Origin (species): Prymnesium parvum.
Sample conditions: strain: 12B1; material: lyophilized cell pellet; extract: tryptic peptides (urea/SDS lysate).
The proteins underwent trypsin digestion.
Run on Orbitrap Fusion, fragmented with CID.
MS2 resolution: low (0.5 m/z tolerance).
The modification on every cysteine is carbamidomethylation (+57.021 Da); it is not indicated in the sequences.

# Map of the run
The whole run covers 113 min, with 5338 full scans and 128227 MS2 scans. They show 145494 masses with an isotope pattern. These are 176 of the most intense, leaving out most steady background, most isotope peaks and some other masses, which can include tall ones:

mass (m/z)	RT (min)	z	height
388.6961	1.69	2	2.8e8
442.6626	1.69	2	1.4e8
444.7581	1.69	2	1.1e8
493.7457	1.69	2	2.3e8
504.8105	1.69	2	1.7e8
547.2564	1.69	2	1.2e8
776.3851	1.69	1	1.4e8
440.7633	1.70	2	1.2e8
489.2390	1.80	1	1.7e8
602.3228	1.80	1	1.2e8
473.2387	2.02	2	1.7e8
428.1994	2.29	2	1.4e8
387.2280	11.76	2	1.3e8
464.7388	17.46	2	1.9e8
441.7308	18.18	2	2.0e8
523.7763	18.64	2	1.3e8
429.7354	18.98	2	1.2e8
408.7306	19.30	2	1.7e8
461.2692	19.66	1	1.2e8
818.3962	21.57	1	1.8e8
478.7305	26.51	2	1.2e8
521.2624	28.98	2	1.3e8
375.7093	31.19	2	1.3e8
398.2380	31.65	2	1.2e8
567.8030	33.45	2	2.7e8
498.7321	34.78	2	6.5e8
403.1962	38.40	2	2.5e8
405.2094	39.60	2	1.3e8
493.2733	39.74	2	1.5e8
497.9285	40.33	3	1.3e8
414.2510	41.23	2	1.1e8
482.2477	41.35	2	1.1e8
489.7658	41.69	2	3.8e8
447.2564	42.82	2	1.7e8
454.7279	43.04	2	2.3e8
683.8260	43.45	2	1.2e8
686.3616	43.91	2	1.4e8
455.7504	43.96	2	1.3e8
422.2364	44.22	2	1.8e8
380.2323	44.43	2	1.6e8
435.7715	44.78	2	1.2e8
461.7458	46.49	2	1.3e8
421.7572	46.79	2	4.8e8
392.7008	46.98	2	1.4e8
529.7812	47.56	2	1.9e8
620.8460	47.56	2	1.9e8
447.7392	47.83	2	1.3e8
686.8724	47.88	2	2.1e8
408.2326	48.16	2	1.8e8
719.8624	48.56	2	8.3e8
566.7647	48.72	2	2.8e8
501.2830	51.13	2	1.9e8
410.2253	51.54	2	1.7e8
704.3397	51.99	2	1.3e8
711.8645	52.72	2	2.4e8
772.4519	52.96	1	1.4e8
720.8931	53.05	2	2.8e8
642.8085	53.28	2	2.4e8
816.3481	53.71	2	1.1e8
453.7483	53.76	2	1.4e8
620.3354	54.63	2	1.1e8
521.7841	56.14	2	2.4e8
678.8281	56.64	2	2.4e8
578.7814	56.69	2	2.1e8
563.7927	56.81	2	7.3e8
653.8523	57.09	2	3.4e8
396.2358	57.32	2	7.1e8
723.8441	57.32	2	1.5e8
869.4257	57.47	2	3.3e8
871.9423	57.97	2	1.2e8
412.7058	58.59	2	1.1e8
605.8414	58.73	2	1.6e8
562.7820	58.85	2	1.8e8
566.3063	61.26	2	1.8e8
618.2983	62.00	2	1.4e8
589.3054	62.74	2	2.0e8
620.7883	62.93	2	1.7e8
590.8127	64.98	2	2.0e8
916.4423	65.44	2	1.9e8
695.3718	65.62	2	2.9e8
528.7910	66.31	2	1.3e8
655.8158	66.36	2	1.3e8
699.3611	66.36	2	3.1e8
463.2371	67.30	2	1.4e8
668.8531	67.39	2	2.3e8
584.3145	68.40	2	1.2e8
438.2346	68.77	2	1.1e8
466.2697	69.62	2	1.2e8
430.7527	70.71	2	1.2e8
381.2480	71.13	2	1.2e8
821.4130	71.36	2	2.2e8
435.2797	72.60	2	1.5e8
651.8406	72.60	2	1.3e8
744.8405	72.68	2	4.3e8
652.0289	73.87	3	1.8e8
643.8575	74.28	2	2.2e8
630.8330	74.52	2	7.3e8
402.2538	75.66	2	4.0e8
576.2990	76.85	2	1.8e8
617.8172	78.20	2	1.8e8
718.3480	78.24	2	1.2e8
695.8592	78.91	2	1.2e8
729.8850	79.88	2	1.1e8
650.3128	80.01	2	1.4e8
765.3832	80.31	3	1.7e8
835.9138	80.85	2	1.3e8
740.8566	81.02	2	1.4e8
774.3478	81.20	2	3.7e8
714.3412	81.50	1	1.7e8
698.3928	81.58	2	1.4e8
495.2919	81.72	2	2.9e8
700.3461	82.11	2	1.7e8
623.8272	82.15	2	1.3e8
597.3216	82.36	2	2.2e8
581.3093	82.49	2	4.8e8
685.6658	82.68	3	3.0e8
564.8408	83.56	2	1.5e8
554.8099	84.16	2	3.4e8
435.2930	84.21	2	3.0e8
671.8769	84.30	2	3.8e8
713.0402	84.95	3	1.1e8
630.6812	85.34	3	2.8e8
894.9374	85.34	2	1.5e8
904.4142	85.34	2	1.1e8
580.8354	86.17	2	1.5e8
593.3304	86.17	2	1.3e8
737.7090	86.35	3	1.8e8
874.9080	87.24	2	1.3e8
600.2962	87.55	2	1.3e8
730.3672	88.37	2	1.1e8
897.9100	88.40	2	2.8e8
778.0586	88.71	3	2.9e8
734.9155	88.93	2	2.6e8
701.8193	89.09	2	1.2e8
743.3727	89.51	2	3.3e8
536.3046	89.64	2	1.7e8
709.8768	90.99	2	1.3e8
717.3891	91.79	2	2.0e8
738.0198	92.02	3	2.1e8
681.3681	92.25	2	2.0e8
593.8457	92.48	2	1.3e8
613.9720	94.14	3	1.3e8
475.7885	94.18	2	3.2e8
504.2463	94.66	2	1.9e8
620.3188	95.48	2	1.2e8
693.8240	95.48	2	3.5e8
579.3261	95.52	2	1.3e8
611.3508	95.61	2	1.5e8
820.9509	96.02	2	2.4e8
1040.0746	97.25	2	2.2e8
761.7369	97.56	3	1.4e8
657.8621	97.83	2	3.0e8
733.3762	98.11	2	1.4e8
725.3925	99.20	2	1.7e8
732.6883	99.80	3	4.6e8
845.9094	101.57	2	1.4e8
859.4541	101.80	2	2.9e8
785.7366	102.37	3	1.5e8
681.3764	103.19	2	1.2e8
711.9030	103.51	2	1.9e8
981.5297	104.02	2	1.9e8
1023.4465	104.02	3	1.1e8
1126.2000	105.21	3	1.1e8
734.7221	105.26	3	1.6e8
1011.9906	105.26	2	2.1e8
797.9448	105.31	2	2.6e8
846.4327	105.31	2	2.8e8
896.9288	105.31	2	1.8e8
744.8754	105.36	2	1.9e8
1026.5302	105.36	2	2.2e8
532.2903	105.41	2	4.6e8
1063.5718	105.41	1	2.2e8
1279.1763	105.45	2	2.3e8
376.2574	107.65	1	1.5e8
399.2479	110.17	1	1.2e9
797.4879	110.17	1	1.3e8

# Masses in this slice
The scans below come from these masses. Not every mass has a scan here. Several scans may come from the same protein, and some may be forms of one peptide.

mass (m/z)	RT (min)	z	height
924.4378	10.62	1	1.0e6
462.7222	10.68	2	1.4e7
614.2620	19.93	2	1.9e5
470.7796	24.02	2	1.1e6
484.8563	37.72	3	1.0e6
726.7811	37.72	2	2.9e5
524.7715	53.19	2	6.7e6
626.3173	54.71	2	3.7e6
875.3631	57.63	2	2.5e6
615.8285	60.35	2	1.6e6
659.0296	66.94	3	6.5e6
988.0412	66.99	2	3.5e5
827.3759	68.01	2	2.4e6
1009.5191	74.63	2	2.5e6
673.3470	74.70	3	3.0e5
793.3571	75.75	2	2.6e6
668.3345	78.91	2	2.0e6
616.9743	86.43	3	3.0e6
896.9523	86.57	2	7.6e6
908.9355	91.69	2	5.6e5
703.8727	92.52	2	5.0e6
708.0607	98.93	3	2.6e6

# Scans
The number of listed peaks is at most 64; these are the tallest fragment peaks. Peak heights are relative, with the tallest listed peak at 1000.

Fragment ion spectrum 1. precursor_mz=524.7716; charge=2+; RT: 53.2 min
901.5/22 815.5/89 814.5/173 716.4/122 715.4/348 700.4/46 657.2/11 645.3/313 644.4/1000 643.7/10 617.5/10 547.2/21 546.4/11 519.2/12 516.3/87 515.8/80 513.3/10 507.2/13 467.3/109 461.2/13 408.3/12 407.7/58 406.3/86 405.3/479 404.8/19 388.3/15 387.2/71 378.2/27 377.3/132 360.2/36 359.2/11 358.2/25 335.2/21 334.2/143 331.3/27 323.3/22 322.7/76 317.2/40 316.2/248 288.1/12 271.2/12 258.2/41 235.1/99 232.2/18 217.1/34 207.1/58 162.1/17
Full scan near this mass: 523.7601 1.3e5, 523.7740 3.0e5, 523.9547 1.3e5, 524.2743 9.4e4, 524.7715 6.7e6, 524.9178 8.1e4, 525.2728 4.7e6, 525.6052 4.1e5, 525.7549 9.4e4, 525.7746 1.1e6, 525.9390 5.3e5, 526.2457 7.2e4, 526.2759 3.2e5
Fragment ions: 232.2 = y2 +GR, 331.3 = y3 +V, 547.2 = y5 +SE, 644.4 = y6 +P, 322.7 = y6++, 715.4 = y7 +A, 358.2 = y7++, 814.5 = y8 +V, 407.7 = y8++, 901.5 = y9 +S, 235.1 = b2 +FS, 334.2 = b3 +V, 405.3 = b4 +A, 217.1 = b2-H2O, 316.2 = b3-H2O, 387.2 = b4-H2O, 700.4 = b7-H2O, 207.1 = a2, 377.3 = a4, 515.8 = precursor-H2O++, 388.3 = b4-H2O 13C, 406.3 = b4 13C, 645.3 = y6 13C, 716.4 = y7 13C, 815.5 = y8 13C
Match: FSVAPSEVGR, probability 0.99
Source protein: Aminopeptidase N (AB1Y20_007280, A0AB34IX24)

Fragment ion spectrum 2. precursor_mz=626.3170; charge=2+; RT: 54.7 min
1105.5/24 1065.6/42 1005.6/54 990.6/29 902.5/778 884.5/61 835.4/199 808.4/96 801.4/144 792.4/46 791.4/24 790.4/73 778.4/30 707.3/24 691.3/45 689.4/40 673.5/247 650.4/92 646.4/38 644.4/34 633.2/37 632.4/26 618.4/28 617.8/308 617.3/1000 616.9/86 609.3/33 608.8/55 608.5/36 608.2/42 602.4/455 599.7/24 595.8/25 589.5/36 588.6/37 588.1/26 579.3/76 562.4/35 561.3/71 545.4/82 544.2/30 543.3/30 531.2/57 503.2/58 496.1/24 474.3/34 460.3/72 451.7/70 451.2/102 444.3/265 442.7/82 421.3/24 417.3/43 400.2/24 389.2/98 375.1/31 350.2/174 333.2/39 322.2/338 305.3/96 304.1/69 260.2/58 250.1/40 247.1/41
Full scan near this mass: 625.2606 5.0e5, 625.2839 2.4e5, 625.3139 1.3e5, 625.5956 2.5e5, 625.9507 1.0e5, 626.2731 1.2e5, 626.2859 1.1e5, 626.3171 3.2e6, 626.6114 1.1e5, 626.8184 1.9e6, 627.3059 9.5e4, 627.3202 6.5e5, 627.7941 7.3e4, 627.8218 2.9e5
Fragment ions: 444.3 = y4, 545.4 = y5 +T, 602.4 = y6 +G, 673.5 = y7 +A, 801.4 = y8 +Q, 902.5 = y9 +T, 1065.6 = y10 +Y, 350.2 = b2 +WY, 451.2 = b3 +T, 579.3 = b4 +Q, 650.4 = b5 +A, 707.3 = b6 +G, 808.4 = b7 +T, 1105.5 = b10 +PTV, 884.5 = y9-H2O, 561.3 = b4-H2O, 689.4 = b6-H2O, 790.4 = b7-H2O, 322.2 = a2, 617.3 = precursor-H2O++
Match: WYTQAGTPTVK, probability 0.99
Source protein: Aminopeptidase N (AB1Y20_007280, A0AB34IX24)

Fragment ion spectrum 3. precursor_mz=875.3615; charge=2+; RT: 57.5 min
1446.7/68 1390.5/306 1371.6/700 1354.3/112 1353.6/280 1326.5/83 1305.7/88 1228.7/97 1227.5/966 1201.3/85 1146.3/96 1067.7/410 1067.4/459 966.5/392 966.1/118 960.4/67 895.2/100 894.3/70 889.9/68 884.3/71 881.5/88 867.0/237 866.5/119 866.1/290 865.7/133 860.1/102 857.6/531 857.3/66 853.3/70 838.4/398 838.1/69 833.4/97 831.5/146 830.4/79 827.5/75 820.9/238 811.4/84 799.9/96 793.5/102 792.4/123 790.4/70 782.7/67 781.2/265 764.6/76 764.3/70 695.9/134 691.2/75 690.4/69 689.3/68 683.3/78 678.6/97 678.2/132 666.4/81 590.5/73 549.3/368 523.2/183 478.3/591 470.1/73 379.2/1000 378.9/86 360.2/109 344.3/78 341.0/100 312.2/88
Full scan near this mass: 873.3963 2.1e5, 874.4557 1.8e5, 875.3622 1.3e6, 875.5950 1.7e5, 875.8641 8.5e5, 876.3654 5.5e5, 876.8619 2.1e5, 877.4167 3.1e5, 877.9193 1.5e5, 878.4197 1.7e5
Fragment ions: 379.2 = y3 +GFR, 478.3 = y4 +V, 549.3 = y5 +A, 678.2 = y6 +E, 838.4 = y7 +C, 966.5 = y8 +Q, 1067.4 = y9 +T, 1227.5 = y10 +C, 1390.5 = y11 +Y, 695.9 = y11++, 360.2 = b4, 523.2 = b5 +Y, 683.3 = b6 +C, 1201.3 = b10, 1371.6 = b12 +AV, 894.3 = b8-H2O, 1353.6 = b12-H2O, 866.5 = precursor-H2O++, 1228.7 = y10 13C
Match: TSGNYCTQCEAVGFR, probability 0.99
Source protein: Aminopeptidase N (AB1Y20_007280, A0AB34IX24)

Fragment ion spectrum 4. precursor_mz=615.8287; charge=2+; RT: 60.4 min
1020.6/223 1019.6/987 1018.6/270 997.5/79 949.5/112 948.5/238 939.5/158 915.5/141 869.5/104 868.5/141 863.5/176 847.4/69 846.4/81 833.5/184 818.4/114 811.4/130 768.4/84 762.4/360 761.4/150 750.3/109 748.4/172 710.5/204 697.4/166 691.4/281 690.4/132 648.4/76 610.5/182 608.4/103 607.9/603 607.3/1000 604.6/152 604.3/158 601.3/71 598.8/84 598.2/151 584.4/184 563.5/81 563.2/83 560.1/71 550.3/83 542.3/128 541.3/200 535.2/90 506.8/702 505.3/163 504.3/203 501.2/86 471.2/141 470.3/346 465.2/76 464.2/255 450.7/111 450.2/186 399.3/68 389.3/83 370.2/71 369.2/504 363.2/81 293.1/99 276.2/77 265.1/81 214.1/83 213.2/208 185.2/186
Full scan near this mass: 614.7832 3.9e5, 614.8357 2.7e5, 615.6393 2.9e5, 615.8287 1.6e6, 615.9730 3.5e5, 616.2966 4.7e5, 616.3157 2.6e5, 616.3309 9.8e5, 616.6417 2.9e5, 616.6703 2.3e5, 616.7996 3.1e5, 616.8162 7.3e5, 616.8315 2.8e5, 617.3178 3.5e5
Fragment ions: 276.2 = y2 +EK, 389.3 = y3 +L, 504.3 = y4 +D, 690.4 = y6 +SV, 761.4 = y7 +A, 1018.6 = y10 +ADA, 213.2 = b2 +LV, 399.3 = b4 +AD, 470.3 = b5 +A, 541.3 = b6 +A, 185.2 = a2, 471.2 = b5 13C
Match: LVADAASVDLEK, probability 0.99
Source protein: Rab-GAP TBC domain-containing protein (AB1Y20_005406, A0AB34J659)

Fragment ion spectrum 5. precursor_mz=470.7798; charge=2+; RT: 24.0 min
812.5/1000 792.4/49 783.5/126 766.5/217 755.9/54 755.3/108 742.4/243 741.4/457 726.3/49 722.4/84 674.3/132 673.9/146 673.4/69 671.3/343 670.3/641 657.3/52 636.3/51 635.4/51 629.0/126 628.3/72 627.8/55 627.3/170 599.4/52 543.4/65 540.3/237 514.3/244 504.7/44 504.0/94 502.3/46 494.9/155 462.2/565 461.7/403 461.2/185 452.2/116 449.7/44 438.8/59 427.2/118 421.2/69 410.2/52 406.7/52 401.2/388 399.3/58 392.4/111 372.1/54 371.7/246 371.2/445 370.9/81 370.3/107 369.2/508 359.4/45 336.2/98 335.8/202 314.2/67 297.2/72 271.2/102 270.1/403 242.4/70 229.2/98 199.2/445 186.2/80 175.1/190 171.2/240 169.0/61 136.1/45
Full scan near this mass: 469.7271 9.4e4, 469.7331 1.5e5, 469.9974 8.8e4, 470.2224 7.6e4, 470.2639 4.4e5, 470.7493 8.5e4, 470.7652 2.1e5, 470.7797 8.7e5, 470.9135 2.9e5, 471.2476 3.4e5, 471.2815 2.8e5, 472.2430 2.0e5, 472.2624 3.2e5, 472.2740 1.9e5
Fragment ions: 175.1 = y1 +R, 401.2 = y3 +PE, 514.3 = y4 +L, 627.3 = y5 +L, 755.3 = y7 +GA, 812.5 = y8 +G, 406.7 = y8++, 186.2 = b2 +KG, 314.2 = b4 +GA, 427.2 = b5 +L, 540.3 = b6 +L, 766.5 = b8 +PE, 169.0 = b2-NH3, 297.2 = b4-NH3, 410.2 = b5-NH3, 399.3 = a5, 462.2 = precursor-H2O++
Match: KGGALLPER, probability 0.99
Source protein: Aminopeptidase N (AB1Y20_007280, A0AB34IX24)

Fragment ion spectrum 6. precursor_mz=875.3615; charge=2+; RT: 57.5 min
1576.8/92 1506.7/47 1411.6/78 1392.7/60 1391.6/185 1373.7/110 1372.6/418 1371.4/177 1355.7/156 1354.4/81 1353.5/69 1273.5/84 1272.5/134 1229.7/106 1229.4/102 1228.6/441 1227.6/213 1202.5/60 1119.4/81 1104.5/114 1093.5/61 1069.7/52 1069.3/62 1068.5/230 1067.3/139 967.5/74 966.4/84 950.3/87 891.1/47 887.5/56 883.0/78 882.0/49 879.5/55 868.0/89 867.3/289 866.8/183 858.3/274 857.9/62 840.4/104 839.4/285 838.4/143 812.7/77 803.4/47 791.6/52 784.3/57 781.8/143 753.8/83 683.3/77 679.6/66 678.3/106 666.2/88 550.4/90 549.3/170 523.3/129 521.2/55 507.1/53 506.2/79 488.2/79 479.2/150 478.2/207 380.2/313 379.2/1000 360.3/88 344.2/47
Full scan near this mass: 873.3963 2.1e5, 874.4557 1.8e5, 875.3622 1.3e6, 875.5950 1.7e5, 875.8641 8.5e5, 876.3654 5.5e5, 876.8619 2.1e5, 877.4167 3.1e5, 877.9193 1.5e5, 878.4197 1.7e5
The same precursor as scan 3 and at about the same time. Shared peaks include scan 3's b12, y3, y4, y5, y6, y7, y8 and y10.
Fragment ions: 379.2 = y3 +GFR, 478.2 = y4 +V, 549.3 = y5 +A, 678.3 = y6 +E, 838.4 = y7 +C, 966.4 = y8 +Q, 1227.6 = y10 +CT, 360.3 = b4, 523.3 = b5 +Y, 683.3 = b6 +C, 784.3 = b7 +T, 1272.5 = b11, 1371.4 = b12 +V, 1372.6 = y11-H2O, 506.2 = b5-NH3, 666.2 = b6-NH3, 1353.5 = b12-H2O, 1354.4 = b12-NH3, 1411.6 = b13-NH3, 380.2 = y3 13C, 1273.5 = b11 13C, 1373.7 = y11-H2O 13C
Match: TSGNYCTQCEAVGFR, probability 0.99
Source protein: Aminopeptidase N (AB1Y20_007280, A0AB34IX24)

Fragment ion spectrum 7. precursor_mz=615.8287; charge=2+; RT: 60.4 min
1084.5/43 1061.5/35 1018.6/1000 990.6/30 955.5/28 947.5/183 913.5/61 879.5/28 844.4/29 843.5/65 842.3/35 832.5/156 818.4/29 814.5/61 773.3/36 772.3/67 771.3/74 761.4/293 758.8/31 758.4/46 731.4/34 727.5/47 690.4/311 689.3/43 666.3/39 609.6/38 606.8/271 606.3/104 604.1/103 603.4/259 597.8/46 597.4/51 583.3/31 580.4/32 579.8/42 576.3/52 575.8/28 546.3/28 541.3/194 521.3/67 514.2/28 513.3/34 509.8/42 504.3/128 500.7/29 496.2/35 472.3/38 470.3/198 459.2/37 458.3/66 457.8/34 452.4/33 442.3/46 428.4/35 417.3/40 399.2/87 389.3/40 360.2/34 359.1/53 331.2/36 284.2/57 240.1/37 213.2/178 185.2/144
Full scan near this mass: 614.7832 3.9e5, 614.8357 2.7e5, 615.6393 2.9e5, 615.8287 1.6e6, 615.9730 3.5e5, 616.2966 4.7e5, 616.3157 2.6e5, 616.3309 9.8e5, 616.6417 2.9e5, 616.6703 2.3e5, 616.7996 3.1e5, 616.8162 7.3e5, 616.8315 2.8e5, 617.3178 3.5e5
Same precursor as scan 4 and at about the same time. The peaks in common include that scan's b4, b5, b6, y3, y4, y6, y7 and y10.
Fragment ions: 389.3 = y3 +LEK, 504.3 = y4 +D, 603.4 = y5 +V, 690.4 = y6 +S, 761.4 = y7 +A, 832.5 = y8 +A, 947.5 = y9 +D, 1018.6 = y10 +A, 509.8 = y10++, 213.2 = b2 +LV, 284.2 = b3 +A, 399.2 = b4 +D, 470.3 = b5 +A, 541.3 = b6 +A, 727.5 = b8 +SV, 955.5 = b10 +DL, 1084.5 = b11 +E, 452.4 = b5-H2O, 185.2 = a2, 442.3 = a5, 606.8 = precursor-H2O++
Match: LVADAASVDLEK, probability 0.99
Source protein: Rab-GAP TBC domain-containing protein (AB1Y20_005406, A0AB34J659)

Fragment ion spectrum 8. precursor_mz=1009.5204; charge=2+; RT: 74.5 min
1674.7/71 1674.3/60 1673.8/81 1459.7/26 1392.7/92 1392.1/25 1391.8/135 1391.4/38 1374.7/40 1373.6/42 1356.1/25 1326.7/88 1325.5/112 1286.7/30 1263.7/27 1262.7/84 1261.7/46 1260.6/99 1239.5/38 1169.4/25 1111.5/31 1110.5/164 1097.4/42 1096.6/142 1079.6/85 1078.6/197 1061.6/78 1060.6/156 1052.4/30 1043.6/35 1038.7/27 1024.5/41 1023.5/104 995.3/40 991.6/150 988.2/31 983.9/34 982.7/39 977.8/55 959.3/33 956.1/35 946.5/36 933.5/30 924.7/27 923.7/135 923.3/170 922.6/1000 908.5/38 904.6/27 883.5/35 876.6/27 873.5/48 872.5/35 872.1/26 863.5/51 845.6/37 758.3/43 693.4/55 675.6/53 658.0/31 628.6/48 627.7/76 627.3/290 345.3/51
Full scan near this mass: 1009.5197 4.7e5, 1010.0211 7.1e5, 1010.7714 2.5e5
Fragment ions: 345.3 = y3 +PTK, 627.3 = y6 +PGQ, 922.6 = y9 +PPT, 1023.5 = y10 +T, 1110.5 = y11 +S, 1325.5 = y13 +SQ, 693.4 = b6, 908.5 = b8 +SQ, 995.3 = b9 +S, 1096.6 = b10 +T, 1391.8 = b13 +PPT, 1673.8 = b16 +PGQ, 904.6 = y9-H2O, 1078.6 = b10-H2O, 1373.6 = b13-H2O, 1262.7 = a12, 1024.5 = y10 13C, 1111.5 = y11 13C
Match: TYTLTLSQSTPPTPGQPTK, probability 0.90
Source protein: Aminopeptidase N (AB1Y20_007280, A0AB34IX24)

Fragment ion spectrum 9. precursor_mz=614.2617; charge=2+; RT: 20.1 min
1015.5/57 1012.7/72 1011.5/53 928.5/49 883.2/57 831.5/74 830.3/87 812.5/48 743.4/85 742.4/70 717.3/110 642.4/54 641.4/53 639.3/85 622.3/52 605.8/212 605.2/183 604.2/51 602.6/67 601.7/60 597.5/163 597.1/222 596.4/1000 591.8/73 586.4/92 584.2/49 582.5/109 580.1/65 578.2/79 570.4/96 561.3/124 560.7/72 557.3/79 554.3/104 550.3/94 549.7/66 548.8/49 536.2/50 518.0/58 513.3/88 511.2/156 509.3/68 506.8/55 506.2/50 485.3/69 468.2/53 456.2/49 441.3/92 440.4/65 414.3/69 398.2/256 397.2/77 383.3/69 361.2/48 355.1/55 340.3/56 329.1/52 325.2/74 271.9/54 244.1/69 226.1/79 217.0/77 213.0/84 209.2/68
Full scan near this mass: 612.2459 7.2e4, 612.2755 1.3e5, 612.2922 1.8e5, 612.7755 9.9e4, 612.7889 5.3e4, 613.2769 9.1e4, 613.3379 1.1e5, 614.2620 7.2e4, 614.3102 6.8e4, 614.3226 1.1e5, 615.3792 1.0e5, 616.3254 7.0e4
Fragment ions: 213.0 = y2 +GH, 398.2 = y4 +GQ, 511.2 = y5 +L, 639.3 = y6 +Q, 1011.5 = y9 +EDQ, 506.2 = y9++, 217.0 = b2 +SE, 717.3 = b6, 830.3 = b7 +L, 1015.5 = b9 +GQ, 622.3 = y6-NH3, 605.2 = precursor-H2O++
Match: SEEDQQLGQGH, probability 0.99
Source protein: PH domain-containing protein (AB1Y20_021149, A0AB34JJJ9)

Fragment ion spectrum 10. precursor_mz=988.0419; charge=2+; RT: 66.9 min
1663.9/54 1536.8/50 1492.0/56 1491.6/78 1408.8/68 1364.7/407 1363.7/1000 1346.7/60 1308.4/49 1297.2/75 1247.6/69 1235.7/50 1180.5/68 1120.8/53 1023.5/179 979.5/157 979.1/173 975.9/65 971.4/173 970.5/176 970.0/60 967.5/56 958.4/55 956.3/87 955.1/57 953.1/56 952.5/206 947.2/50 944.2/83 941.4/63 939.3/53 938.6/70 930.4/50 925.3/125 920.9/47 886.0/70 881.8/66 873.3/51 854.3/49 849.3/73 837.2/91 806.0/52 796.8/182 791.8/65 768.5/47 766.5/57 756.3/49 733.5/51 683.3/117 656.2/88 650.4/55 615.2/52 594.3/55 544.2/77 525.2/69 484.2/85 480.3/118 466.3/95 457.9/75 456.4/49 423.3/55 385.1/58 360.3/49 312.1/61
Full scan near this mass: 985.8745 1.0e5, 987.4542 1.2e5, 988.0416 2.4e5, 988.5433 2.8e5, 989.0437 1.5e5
Fragment ions: 423.3 = y3 +LYK, 480.3 = y4 +G, 1023.5 = y9, 1363.7 = y12 +PQD, 1491.6 = y13 +K, 796.8 = y14++ +T, 1663.9 = y15 +A, 312.1 = b3 +IVV, 484.2 = b5 +AT, 837.2 = b8 +KPQ, 952.5 = b9 +D, 1408.8 = b13, 1346.7 = y12-NH3, 466.3 = b5-H2O, 594.3 = b6-H2O, 979.1 = precursor-H2O++, 1364.7 = y12 13C
Match: IVVATKPQDNTQLSGLYK, probability 0.99
Source protein: Aminopeptidase N (AB1Y20_007280, A0AB34IX24)

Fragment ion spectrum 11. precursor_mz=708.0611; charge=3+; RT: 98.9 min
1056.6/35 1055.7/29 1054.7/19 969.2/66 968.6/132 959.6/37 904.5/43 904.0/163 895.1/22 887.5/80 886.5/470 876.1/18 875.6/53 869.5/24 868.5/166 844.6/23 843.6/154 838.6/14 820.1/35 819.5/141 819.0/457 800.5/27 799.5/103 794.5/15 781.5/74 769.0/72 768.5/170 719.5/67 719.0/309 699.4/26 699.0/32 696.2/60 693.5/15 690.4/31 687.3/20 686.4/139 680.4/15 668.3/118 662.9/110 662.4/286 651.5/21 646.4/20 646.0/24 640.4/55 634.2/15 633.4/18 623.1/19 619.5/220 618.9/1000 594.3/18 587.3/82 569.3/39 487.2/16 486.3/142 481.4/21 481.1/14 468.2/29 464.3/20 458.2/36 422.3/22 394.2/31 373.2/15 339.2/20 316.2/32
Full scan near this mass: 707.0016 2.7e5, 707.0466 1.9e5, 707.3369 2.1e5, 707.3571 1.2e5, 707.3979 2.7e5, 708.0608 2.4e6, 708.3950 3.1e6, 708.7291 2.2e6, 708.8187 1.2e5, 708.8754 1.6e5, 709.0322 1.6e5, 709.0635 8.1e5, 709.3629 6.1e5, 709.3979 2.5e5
Fragment ions: 843.6 = y7, 422.3 = y7++, 618.9 = y11++, 662.4 = y12++ +S, 719.0 = y13++ +L, 768.5 = y14++ +V, 819.0 = y15++ +T, 875.6 = y16++ +L, 904.0 = y17++ +G, 968.6 = y18++ +E, 316.2 = b3 +GEE, 373.2 = b4 +G, 486.3 = b5 +L, 587.3 = b6 +T, 686.4 = b7 +V, 799.5 = b8 +L, 886.5 = b9 +S, 959.6 = y18-H2O++, 468.2 = b5-H2O, 569.3 = b6-H2O, 668.3 = b7-H2O, 781.5 = b8-H2O, 868.5 = b9-H2O, 487.2 = b5 13C, 687.3 = b7 13C, 800.5 = b8 13C, 844.6 = y7 13C, 869.5 = b9-H2O 13C, 887.5 = b9 13C
Match: GEEGLTVLSPPAKPLPFELK, probability 0.99
Source protein: Aminopeptidase N (AB1Y20_007280, A0AB34IX24)

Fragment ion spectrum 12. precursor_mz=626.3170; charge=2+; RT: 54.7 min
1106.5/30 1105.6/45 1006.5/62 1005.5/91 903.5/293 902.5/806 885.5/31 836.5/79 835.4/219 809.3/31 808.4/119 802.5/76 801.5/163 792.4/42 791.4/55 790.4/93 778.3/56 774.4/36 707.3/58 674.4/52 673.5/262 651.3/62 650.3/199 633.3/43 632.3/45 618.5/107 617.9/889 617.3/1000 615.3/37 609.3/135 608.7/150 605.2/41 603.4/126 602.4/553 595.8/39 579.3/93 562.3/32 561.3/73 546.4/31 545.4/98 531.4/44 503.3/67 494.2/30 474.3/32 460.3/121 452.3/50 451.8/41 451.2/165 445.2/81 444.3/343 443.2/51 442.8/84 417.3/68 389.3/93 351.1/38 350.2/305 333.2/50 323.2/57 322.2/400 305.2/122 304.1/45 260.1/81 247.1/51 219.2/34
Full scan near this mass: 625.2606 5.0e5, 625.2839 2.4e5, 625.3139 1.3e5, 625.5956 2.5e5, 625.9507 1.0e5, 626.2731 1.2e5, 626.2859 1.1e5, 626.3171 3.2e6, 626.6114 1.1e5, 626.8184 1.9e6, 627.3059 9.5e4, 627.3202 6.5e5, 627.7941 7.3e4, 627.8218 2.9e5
The same precursor as scan 2 and at about the same time. Recurring here: scan 2's b7, b10, y4, y5, y6, y7, y8 and y9.
Fragment ions: 444.3 = y4, 545.4 = y5 +T, 602.4 = y6 +G, 673.5 = y7 +A, 801.5 = y8 +Q, 902.5 = y9 +T, 451.8 = y9++, 350.2 = b2 +WY, 451.2 = b3 +T, 579.3 = b4 +Q, 650.3 = b5 +A, 707.3 = b6 +G, 808.4 = b7 +T, 1006.5 = b9 +PT, 1105.6 = b10 +V, 885.5 = y9-NH3, 442.8 = y9-H2O++, 333.2 = b2-NH3, 561.3 = b4-H2O, 632.3 = b5-H2O, 790.4 = b7-H2O, 322.2 = a2, 617.3 = precursor-H2O++, 351.1 = b2 13C, 445.2 = y4 13C, 546.4 = y5 13C, 603.4 = y6 13C, 651.3 = b5 13C, 674.4 = y7 13C, 802.5 = y8 13C, 809.3 = b7 13C, 903.5 = y9 13C, 1106.5 = b10 13C
Match: WYTQAGTPTVK, probability 0.99
Source protein: Aminopeptidase N (AB1Y20_007280, A0AB34IX24)

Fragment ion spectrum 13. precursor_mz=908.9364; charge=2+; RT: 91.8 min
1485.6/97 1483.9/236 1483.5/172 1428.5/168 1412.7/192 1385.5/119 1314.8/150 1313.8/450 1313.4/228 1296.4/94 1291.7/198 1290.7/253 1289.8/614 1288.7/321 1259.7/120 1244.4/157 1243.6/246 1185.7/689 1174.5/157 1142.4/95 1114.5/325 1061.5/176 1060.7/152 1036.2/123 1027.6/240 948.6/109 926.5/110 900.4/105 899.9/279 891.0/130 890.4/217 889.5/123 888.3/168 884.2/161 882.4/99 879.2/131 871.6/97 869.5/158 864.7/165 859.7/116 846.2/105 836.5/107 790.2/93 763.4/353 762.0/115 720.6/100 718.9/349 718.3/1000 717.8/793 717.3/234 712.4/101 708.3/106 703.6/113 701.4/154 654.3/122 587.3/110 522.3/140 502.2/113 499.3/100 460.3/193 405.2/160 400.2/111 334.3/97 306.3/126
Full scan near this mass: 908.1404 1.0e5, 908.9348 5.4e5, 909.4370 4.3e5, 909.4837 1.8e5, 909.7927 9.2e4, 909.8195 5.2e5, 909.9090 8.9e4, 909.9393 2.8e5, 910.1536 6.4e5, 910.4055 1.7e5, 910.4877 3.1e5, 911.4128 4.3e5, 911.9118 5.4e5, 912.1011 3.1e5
Fragment ions: 460.3 = y4, 763.4 = y7 +STD, 926.5 = y8 +Y, 1027.6 = y9 +T, 1114.5 = y10 +S, 1185.7 = y11 +A, 1313.8 = y12 +Q, 1412.7 = y13 +V, 1483.9 = y14 +A, 334.3 = b2 +WF, 405.2 = b3 +A, 703.6 = b6 +VQA, 790.2 = b7 +S, 1428.5 = b13, 306.3 = a2, 899.9 = precursor-H2O++, 1314.8 = y12 13C
Match: WFAVQASTYSTDALEK, probability 0.99
Source protein: Aminopeptidase N (AB1Y20_007280, A0AB34IX24)

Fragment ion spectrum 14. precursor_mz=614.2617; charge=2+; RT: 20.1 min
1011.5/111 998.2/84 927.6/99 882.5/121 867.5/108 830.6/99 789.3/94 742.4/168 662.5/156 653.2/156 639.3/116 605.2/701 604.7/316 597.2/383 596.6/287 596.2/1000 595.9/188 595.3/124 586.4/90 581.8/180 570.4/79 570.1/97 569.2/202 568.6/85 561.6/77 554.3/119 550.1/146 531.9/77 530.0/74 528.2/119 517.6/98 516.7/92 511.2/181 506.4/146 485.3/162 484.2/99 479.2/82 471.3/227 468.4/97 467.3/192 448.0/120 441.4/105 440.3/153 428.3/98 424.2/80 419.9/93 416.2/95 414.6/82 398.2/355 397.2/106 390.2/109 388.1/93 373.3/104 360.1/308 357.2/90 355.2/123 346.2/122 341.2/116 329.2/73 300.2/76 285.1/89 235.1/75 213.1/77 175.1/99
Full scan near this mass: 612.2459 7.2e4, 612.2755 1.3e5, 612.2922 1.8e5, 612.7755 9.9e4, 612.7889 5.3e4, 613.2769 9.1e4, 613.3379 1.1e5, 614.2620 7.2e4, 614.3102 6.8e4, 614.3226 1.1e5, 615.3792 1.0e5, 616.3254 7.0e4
Same precursor as scan 9 and at about the same time. The peaks in common include scan 9's y2, y4, y5, y6, y9 and y9++.
Fragment ions: 213.1 = y2 +GH, 341.2 = y3 +Q, 398.2 = y4 +G, 511.2 = y5 +L, 639.3 = y6 +Q, 882.5 = y8 +DQ, 1011.5 = y9 +E, 506.4 = y9++, 346.2 = b3 +SEE, 329.2 = b3-NH3, 605.2 = precursor-H2O++
Match: SEEDQQLGQGH, probability 0.99
Source protein: PH domain-containing protein (AB1Y20_021149, A0AB34JJJ9)

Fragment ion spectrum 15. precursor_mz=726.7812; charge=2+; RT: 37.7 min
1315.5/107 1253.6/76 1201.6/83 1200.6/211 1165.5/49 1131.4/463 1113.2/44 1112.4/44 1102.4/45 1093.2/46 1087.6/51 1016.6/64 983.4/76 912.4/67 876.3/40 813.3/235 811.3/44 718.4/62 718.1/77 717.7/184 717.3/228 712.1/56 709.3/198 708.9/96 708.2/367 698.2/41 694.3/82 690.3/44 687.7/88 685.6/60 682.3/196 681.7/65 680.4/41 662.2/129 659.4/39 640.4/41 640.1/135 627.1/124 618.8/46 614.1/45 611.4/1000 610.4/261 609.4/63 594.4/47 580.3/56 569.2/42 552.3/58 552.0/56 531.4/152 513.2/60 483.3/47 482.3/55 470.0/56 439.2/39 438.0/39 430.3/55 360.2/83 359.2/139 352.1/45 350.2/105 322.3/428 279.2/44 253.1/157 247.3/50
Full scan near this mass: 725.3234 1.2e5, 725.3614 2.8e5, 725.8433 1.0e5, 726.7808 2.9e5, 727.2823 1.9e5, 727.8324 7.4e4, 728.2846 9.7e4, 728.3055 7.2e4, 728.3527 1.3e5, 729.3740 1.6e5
Fragment ions: 322.3 = y2 +FR, 552.3 = y4 +DD, 712.1 = y5 +C, 813.3 = y6 +T, 912.4 = y7 +V, 983.4 = y8 +A, 1200.6 = y10 +GC, 1315.5 = y11 +D, 253.1 = b2 +HD, 1131.4 = b10, 694.3 = y5-H2O, 513.2 = a5, 717.7 = precursor-H2O++, 1201.6 = y10 13C
Match: HDGCAVTCDDFR, probability 0.99
Source protein: Aminopeptidase N (AB1Y20_007280, A0AB34IX24)

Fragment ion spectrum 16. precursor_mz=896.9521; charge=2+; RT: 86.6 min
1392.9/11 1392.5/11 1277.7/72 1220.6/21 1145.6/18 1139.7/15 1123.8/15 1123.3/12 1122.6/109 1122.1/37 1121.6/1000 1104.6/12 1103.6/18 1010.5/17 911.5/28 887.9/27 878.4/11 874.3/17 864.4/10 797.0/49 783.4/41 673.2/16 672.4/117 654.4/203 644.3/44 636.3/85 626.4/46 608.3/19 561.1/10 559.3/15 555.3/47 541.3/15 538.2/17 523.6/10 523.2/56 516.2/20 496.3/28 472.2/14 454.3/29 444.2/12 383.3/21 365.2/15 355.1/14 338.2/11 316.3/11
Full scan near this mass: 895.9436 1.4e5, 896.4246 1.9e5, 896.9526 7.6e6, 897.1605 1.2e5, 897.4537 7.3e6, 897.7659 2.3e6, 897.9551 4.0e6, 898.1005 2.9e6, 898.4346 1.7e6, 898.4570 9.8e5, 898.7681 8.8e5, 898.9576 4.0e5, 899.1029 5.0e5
Fragment ions: 496.3 = y4, 783.4 = y7 +EGT, 911.5 = y8 +Q, 1121.6 = y10 +PL, 1220.6 = y11 +V, 1277.7 = y12 +G, 797.0 = y15++ +SLD, 516.2 = b5, 672.4 = b7 +GV, 636.3 = y6-H2O, 383.3 = b4-H2O, 555.3 = b6-H2O, 644.3 = a7, 654.4 = y6 or b7-H2O, 887.9 = precursor-H2O++
Match: SISLDGVPLQEGTGYTR, probability 0.99
Source protein: Aminopeptidase N (AB1Y20_007280, A0AB34IX24)

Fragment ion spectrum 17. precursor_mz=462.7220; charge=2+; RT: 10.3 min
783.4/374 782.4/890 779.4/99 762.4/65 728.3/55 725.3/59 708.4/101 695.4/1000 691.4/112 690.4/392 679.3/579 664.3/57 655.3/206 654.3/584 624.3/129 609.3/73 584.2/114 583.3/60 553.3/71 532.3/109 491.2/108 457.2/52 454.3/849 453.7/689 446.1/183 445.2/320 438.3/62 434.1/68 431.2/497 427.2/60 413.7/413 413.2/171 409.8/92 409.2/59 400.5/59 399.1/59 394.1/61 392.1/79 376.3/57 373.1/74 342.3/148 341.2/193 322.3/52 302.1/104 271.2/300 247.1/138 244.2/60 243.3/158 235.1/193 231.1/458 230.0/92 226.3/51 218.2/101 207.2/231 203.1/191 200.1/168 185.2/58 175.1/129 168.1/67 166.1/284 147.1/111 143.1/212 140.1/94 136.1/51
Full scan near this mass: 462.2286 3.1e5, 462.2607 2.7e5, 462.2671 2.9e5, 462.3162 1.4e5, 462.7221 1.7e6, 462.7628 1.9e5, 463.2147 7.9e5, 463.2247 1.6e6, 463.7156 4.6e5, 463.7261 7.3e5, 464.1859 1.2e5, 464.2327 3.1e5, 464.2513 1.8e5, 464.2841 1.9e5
Fragment ions: 147.1 = y1 +K, 376.3 = y4 +GAT, 491.2 = y5 +D, 654.3 = y6 +Y, 725.3 = y7 +A, 782.4 = y8 +G, 143.1 = b2 +AA, 200.1 = b3 +G, 271.2 = b4 +A, 434.1 = b5 +Y, 708.4 = y7-NH3, 243.3 = a4, 453.7 = precursor-H2O++, 136.1 = immonium Y, 655.3 = y6 13C, 783.4 = y8 13C
Match: AAGAYDGATK, probability 0.99
Source protein: Aminopeptidase N (AB1Y20_007280, A0AB34IX24)

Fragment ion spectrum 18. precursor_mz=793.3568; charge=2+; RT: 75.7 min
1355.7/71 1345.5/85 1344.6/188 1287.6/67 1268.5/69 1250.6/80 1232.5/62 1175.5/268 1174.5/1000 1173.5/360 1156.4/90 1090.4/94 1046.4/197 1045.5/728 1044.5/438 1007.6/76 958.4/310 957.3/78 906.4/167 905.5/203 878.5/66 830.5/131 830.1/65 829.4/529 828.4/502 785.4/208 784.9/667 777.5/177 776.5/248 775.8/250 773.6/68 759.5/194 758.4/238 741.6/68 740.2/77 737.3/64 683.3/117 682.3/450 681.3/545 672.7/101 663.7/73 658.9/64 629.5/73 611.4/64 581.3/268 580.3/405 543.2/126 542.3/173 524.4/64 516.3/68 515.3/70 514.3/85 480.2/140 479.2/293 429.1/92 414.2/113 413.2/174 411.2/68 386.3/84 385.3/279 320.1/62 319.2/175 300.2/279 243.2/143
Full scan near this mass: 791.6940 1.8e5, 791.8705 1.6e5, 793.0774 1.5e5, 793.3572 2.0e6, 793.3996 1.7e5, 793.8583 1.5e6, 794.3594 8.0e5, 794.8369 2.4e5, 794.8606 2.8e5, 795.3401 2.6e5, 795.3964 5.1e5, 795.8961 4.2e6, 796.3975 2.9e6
Fragment ions: 319.2 = y3 +SGR, 479.2 = y4 +C, 580.3 = y5 +T, 681.3 = y6 +T, 828.4 = y7 +F, 957.3 = y8 +E, 1044.5 = y9 +S, 1173.5 = y10 +E, 672.7 = y12++ +GI, 243.2 = b2 +LE, 300.2 = b3 +G, 413.2 = b4 +I, 542.3 = b5 +E, 629.5 = b6 +S, 758.4 = b7 +E, 905.5 = b8 +F, 1156.4 = y10-NH3, 1268.5 = y11-H2O, 524.4 = b5-H2O, 611.4 = b6-H2O, 740.2 = b7-H2O, 1250.6 = b11-NH3, 385.3 = a4, 514.3 = a5
Match: LEGIESEFTTCSGR, probability 0.99
Source protein: Aminopeptidase N (AB1Y20_007280, A0AB34IX24)

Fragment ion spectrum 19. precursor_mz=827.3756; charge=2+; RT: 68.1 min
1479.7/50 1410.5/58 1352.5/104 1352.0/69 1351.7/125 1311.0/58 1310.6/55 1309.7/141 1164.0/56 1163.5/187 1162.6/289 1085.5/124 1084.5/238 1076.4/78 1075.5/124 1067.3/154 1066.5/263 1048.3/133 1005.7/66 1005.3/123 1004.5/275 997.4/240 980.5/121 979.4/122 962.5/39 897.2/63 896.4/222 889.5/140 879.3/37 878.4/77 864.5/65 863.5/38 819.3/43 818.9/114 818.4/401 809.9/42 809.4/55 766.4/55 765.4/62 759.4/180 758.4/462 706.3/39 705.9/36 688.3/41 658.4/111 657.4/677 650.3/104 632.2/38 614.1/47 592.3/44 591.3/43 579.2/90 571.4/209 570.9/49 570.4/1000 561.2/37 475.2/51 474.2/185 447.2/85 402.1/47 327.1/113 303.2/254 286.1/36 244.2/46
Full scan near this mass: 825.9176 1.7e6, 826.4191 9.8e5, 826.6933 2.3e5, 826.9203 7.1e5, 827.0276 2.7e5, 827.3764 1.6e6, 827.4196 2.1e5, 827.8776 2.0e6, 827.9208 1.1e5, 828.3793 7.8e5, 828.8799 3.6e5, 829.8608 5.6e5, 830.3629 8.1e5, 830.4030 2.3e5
Fragment ions: 303.2 = y2 +QR, 570.4 = y5 +PAV, 657.4 = y6 +S, 758.4 = y7 +T, 889.5 = y8 +M, 1004.5 = y9 +D, 1075.5 = y10 +A, 1162.6 = y11 +S, 1309.7 = y12 +F, 705.9 = y13++ +T, 244.2 = b2 +DQ, 579.2 = b5 +TFS, 650.3 = b6 +A, 765.4 = b7 +D, 896.4 = b8 +M, 997.4 = b9 +T, 1084.5 = b10 +S, 1351.7 = b13 +PAV, 1479.7 = b14 +Q, 327.1 = b3-H2O, 474.2 = b4-H2O, 561.2 = b5-H2O, 632.2 = b6-H2O, 878.4 = b8-H2O, 979.4 = b9-H2O, 1066.5 = b10-H2O, 818.4 = precursor-H2O++, 658.4 = y6 13C, 759.4 = y7 13C, 897.2 = b8 13C, 1076.4 = y10 13C, 1085.5 = b10 13C, 1310.6 = y12 13C
Match: DQTFSADMTSPAVQR, probability 0.99
Source protein: Aminopeptidase N (AB1Y20_007280, A0AB34IX24)

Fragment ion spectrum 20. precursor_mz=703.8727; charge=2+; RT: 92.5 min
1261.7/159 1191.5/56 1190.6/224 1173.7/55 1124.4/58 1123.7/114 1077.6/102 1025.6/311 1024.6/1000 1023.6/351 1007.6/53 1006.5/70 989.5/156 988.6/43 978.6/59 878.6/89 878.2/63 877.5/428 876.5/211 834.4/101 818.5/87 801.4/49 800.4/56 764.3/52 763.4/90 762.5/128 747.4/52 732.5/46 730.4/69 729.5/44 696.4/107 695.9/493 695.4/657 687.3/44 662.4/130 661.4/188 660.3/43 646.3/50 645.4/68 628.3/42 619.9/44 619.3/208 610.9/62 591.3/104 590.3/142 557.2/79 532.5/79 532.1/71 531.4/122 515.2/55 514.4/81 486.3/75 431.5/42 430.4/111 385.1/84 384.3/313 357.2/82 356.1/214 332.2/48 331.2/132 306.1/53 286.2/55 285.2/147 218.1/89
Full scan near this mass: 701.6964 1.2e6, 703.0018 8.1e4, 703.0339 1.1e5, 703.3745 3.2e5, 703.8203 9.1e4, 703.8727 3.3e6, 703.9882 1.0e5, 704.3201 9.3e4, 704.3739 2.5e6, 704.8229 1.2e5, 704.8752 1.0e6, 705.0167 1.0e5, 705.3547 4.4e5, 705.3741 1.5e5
Fragment ions: 218.1 = y2 +AK, 430.4 = y4 +VL, 590.3 = y5 +C, 661.4 = y6 +A, 762.5 = y7 +T, 876.5 = y8 +N, 1023.6 = y9 +F, 285.2 = b3 +GLN, 384.3 = b4 +V, 531.4 = b5 +F, 645.4 = b6 +N, 1006.5 = y9-NH3, 514.4 = b5-NH3, 628.3 = b6-NH3, 729.5 = b7-NH3, 800.4 = b8-NH3, 331.2 = y3 or y6++, 385.1 = b4 13C, 431.5 = y4 13C, 1007.6 = y9-NH3 13C
Match: GLNVFNTACVLAK, probability 0.99
Source protein: Aminopeptidase N (AB1Y20_007280, A0AB34IX24)

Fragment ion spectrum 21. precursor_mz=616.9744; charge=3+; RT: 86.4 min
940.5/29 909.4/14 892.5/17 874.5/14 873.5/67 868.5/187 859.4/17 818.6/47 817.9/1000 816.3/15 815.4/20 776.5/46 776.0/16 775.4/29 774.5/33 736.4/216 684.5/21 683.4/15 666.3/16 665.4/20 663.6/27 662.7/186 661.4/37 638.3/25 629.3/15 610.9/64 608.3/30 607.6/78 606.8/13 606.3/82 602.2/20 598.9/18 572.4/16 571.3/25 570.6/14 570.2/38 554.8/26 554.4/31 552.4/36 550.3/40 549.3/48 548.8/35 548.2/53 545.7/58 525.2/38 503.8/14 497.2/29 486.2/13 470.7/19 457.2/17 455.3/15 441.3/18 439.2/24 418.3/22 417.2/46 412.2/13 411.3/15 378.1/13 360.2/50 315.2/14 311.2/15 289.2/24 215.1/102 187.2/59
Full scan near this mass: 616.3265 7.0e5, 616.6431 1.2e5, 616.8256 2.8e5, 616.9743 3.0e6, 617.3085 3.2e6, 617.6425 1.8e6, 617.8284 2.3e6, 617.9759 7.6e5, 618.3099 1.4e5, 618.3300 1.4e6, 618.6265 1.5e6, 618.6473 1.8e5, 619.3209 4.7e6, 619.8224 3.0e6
Fragment ions: 940.5 = y8, 548.8 = y9++ +R, 606.3 = y10++ +D, 662.7 = y11++ +L, 736.4 = y12++ +F, 817.9 = y13++ +Y, 868.5 = y14++ +T, 215.1 = b2 +IT, 525.2 = b4 +YF, 638.3 = b5 +L, 187.2 = a2
Match: ITYFLDRPDVMSTYK, probability 0.99
Source protein: Aminopeptidase N (AB1Y20_007280, A0AB34IX24)

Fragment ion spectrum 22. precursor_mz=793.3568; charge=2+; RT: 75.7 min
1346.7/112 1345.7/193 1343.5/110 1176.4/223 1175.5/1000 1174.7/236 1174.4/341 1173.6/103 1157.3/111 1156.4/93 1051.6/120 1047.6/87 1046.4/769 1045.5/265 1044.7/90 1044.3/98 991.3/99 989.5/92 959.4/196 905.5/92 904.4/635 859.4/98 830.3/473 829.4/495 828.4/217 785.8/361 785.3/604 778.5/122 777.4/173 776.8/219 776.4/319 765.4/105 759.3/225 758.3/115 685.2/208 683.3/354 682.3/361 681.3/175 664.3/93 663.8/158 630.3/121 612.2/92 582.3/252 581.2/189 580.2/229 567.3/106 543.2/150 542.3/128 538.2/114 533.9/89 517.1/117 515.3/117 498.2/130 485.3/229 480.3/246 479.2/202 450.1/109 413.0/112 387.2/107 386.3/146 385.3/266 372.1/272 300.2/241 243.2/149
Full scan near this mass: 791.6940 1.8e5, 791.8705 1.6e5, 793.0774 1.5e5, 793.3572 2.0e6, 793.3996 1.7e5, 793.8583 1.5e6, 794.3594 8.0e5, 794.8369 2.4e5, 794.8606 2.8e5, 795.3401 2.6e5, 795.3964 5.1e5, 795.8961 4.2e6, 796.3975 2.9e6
The same precursor as scan 18 and at about the same time. The peaks in common include scan 18's b5, b7, y4, y5, y6, y7, y9 and y10.
Fragment ions: 479.2 = y4, 580.2 = y5 +T, 681.3 = y6 +T, 828.4 = y7 +F, 1044.3 = y9 +SE, 1173.6 = y10 +E, 1343.5 = y12 +GI, 243.2 = b2 +LE, 300.2 = b3 +G, 413.0 = b4 +I, 542.3 = b5 +E, 758.3 = b7 +SE, 664.3 = y6-NH3, 1156.4 = y10-NH3, 385.3 = a4, 785.3 = precursor-NH3++
Match: LEGIESEFTTCSGR, probability 0.99
Source protein: Aminopeptidase N (AB1Y20_007280, A0AB34IX24)

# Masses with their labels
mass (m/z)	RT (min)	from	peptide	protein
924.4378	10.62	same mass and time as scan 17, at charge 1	AAGAYDGATK	Aminopeptidase N (A0AB34IX24)
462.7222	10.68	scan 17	AAGAYDGATK	Aminopeptidase N (A0AB34IX24)
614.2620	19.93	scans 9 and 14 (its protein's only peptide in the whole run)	SEEDQQLGQGH	PH domain-containing protein (A0AB34JJJ9) (rests on one peptide)
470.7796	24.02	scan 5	KGGALLPER	Aminopeptidase N (A0AB34IX24)
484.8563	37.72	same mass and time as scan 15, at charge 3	HDGCAVTCDDFR	Aminopeptidase N (A0AB34IX24)
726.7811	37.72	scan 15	HDGCAVTCDDFR	Aminopeptidase N (A0AB34IX24)
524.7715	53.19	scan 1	FSVAPSEVGR	Aminopeptidase N (A0AB34IX24)
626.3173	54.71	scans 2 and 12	WYTQAGTPTVK	Aminopeptidase N (A0AB34IX24)
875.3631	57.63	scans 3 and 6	TSGNYCTQCEAVGFR	Aminopeptidase N (A0AB34IX24)
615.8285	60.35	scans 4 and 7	LVADAASVDLEK	Rab-GAP TBC domain-containing protein (A0AB34J659)
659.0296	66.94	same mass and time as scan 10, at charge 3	IVVATKPQDNTQLSGLYK	Aminopeptidase N (A0AB34IX24)
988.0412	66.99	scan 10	IVVATKPQDNTQLSGLYK	Aminopeptidase N (A0AB34IX24)
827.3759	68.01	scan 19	DQTFSADMTSPAVQR	Aminopeptidase N (A0AB34IX24)
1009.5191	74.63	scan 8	TYTLTLSQSTPPTPGQPTK	Aminopeptidase N (A0AB34IX24)
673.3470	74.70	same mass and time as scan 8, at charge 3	TYTLTLSQSTPPTPGQPTK	Aminopeptidase N (A0AB34IX24)
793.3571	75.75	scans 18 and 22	LEGIESEFTTCSGR	Aminopeptidase N (A0AB34IX24)
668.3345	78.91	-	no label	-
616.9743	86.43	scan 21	ITYFLDRPDVMSTYK	Aminopeptidase N (A0AB34IX24)
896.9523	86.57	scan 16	SISLDGVPLQEGTGYTR	Aminopeptidase N (A0AB34IX24)
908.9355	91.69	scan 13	WFAVQASTYSTDALEK	Aminopeptidase N (A0AB34IX24)
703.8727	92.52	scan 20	GLNVFNTACVLAK	Aminopeptidase N (A0AB34IX24)
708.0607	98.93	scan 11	GEEGLTVLSPPAKPLPFELK	Aminopeptidase N (A0AB34IX24)

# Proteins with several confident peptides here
- Scans 1, 2, 3, 5, 6, 8, 10, 11, 12, 13, 15, 16, 17, 18, 19, 20, 21 and 22: 15 peptides of Aminopeptidase N (AB1Y20_007280, A0AB34IX24). These scans cover residues 92-161, 163-177, 229-242, 302-314, 362-376, 446-457, 474-513, 528-536, 702-711 and 785-800 of its 907 residues.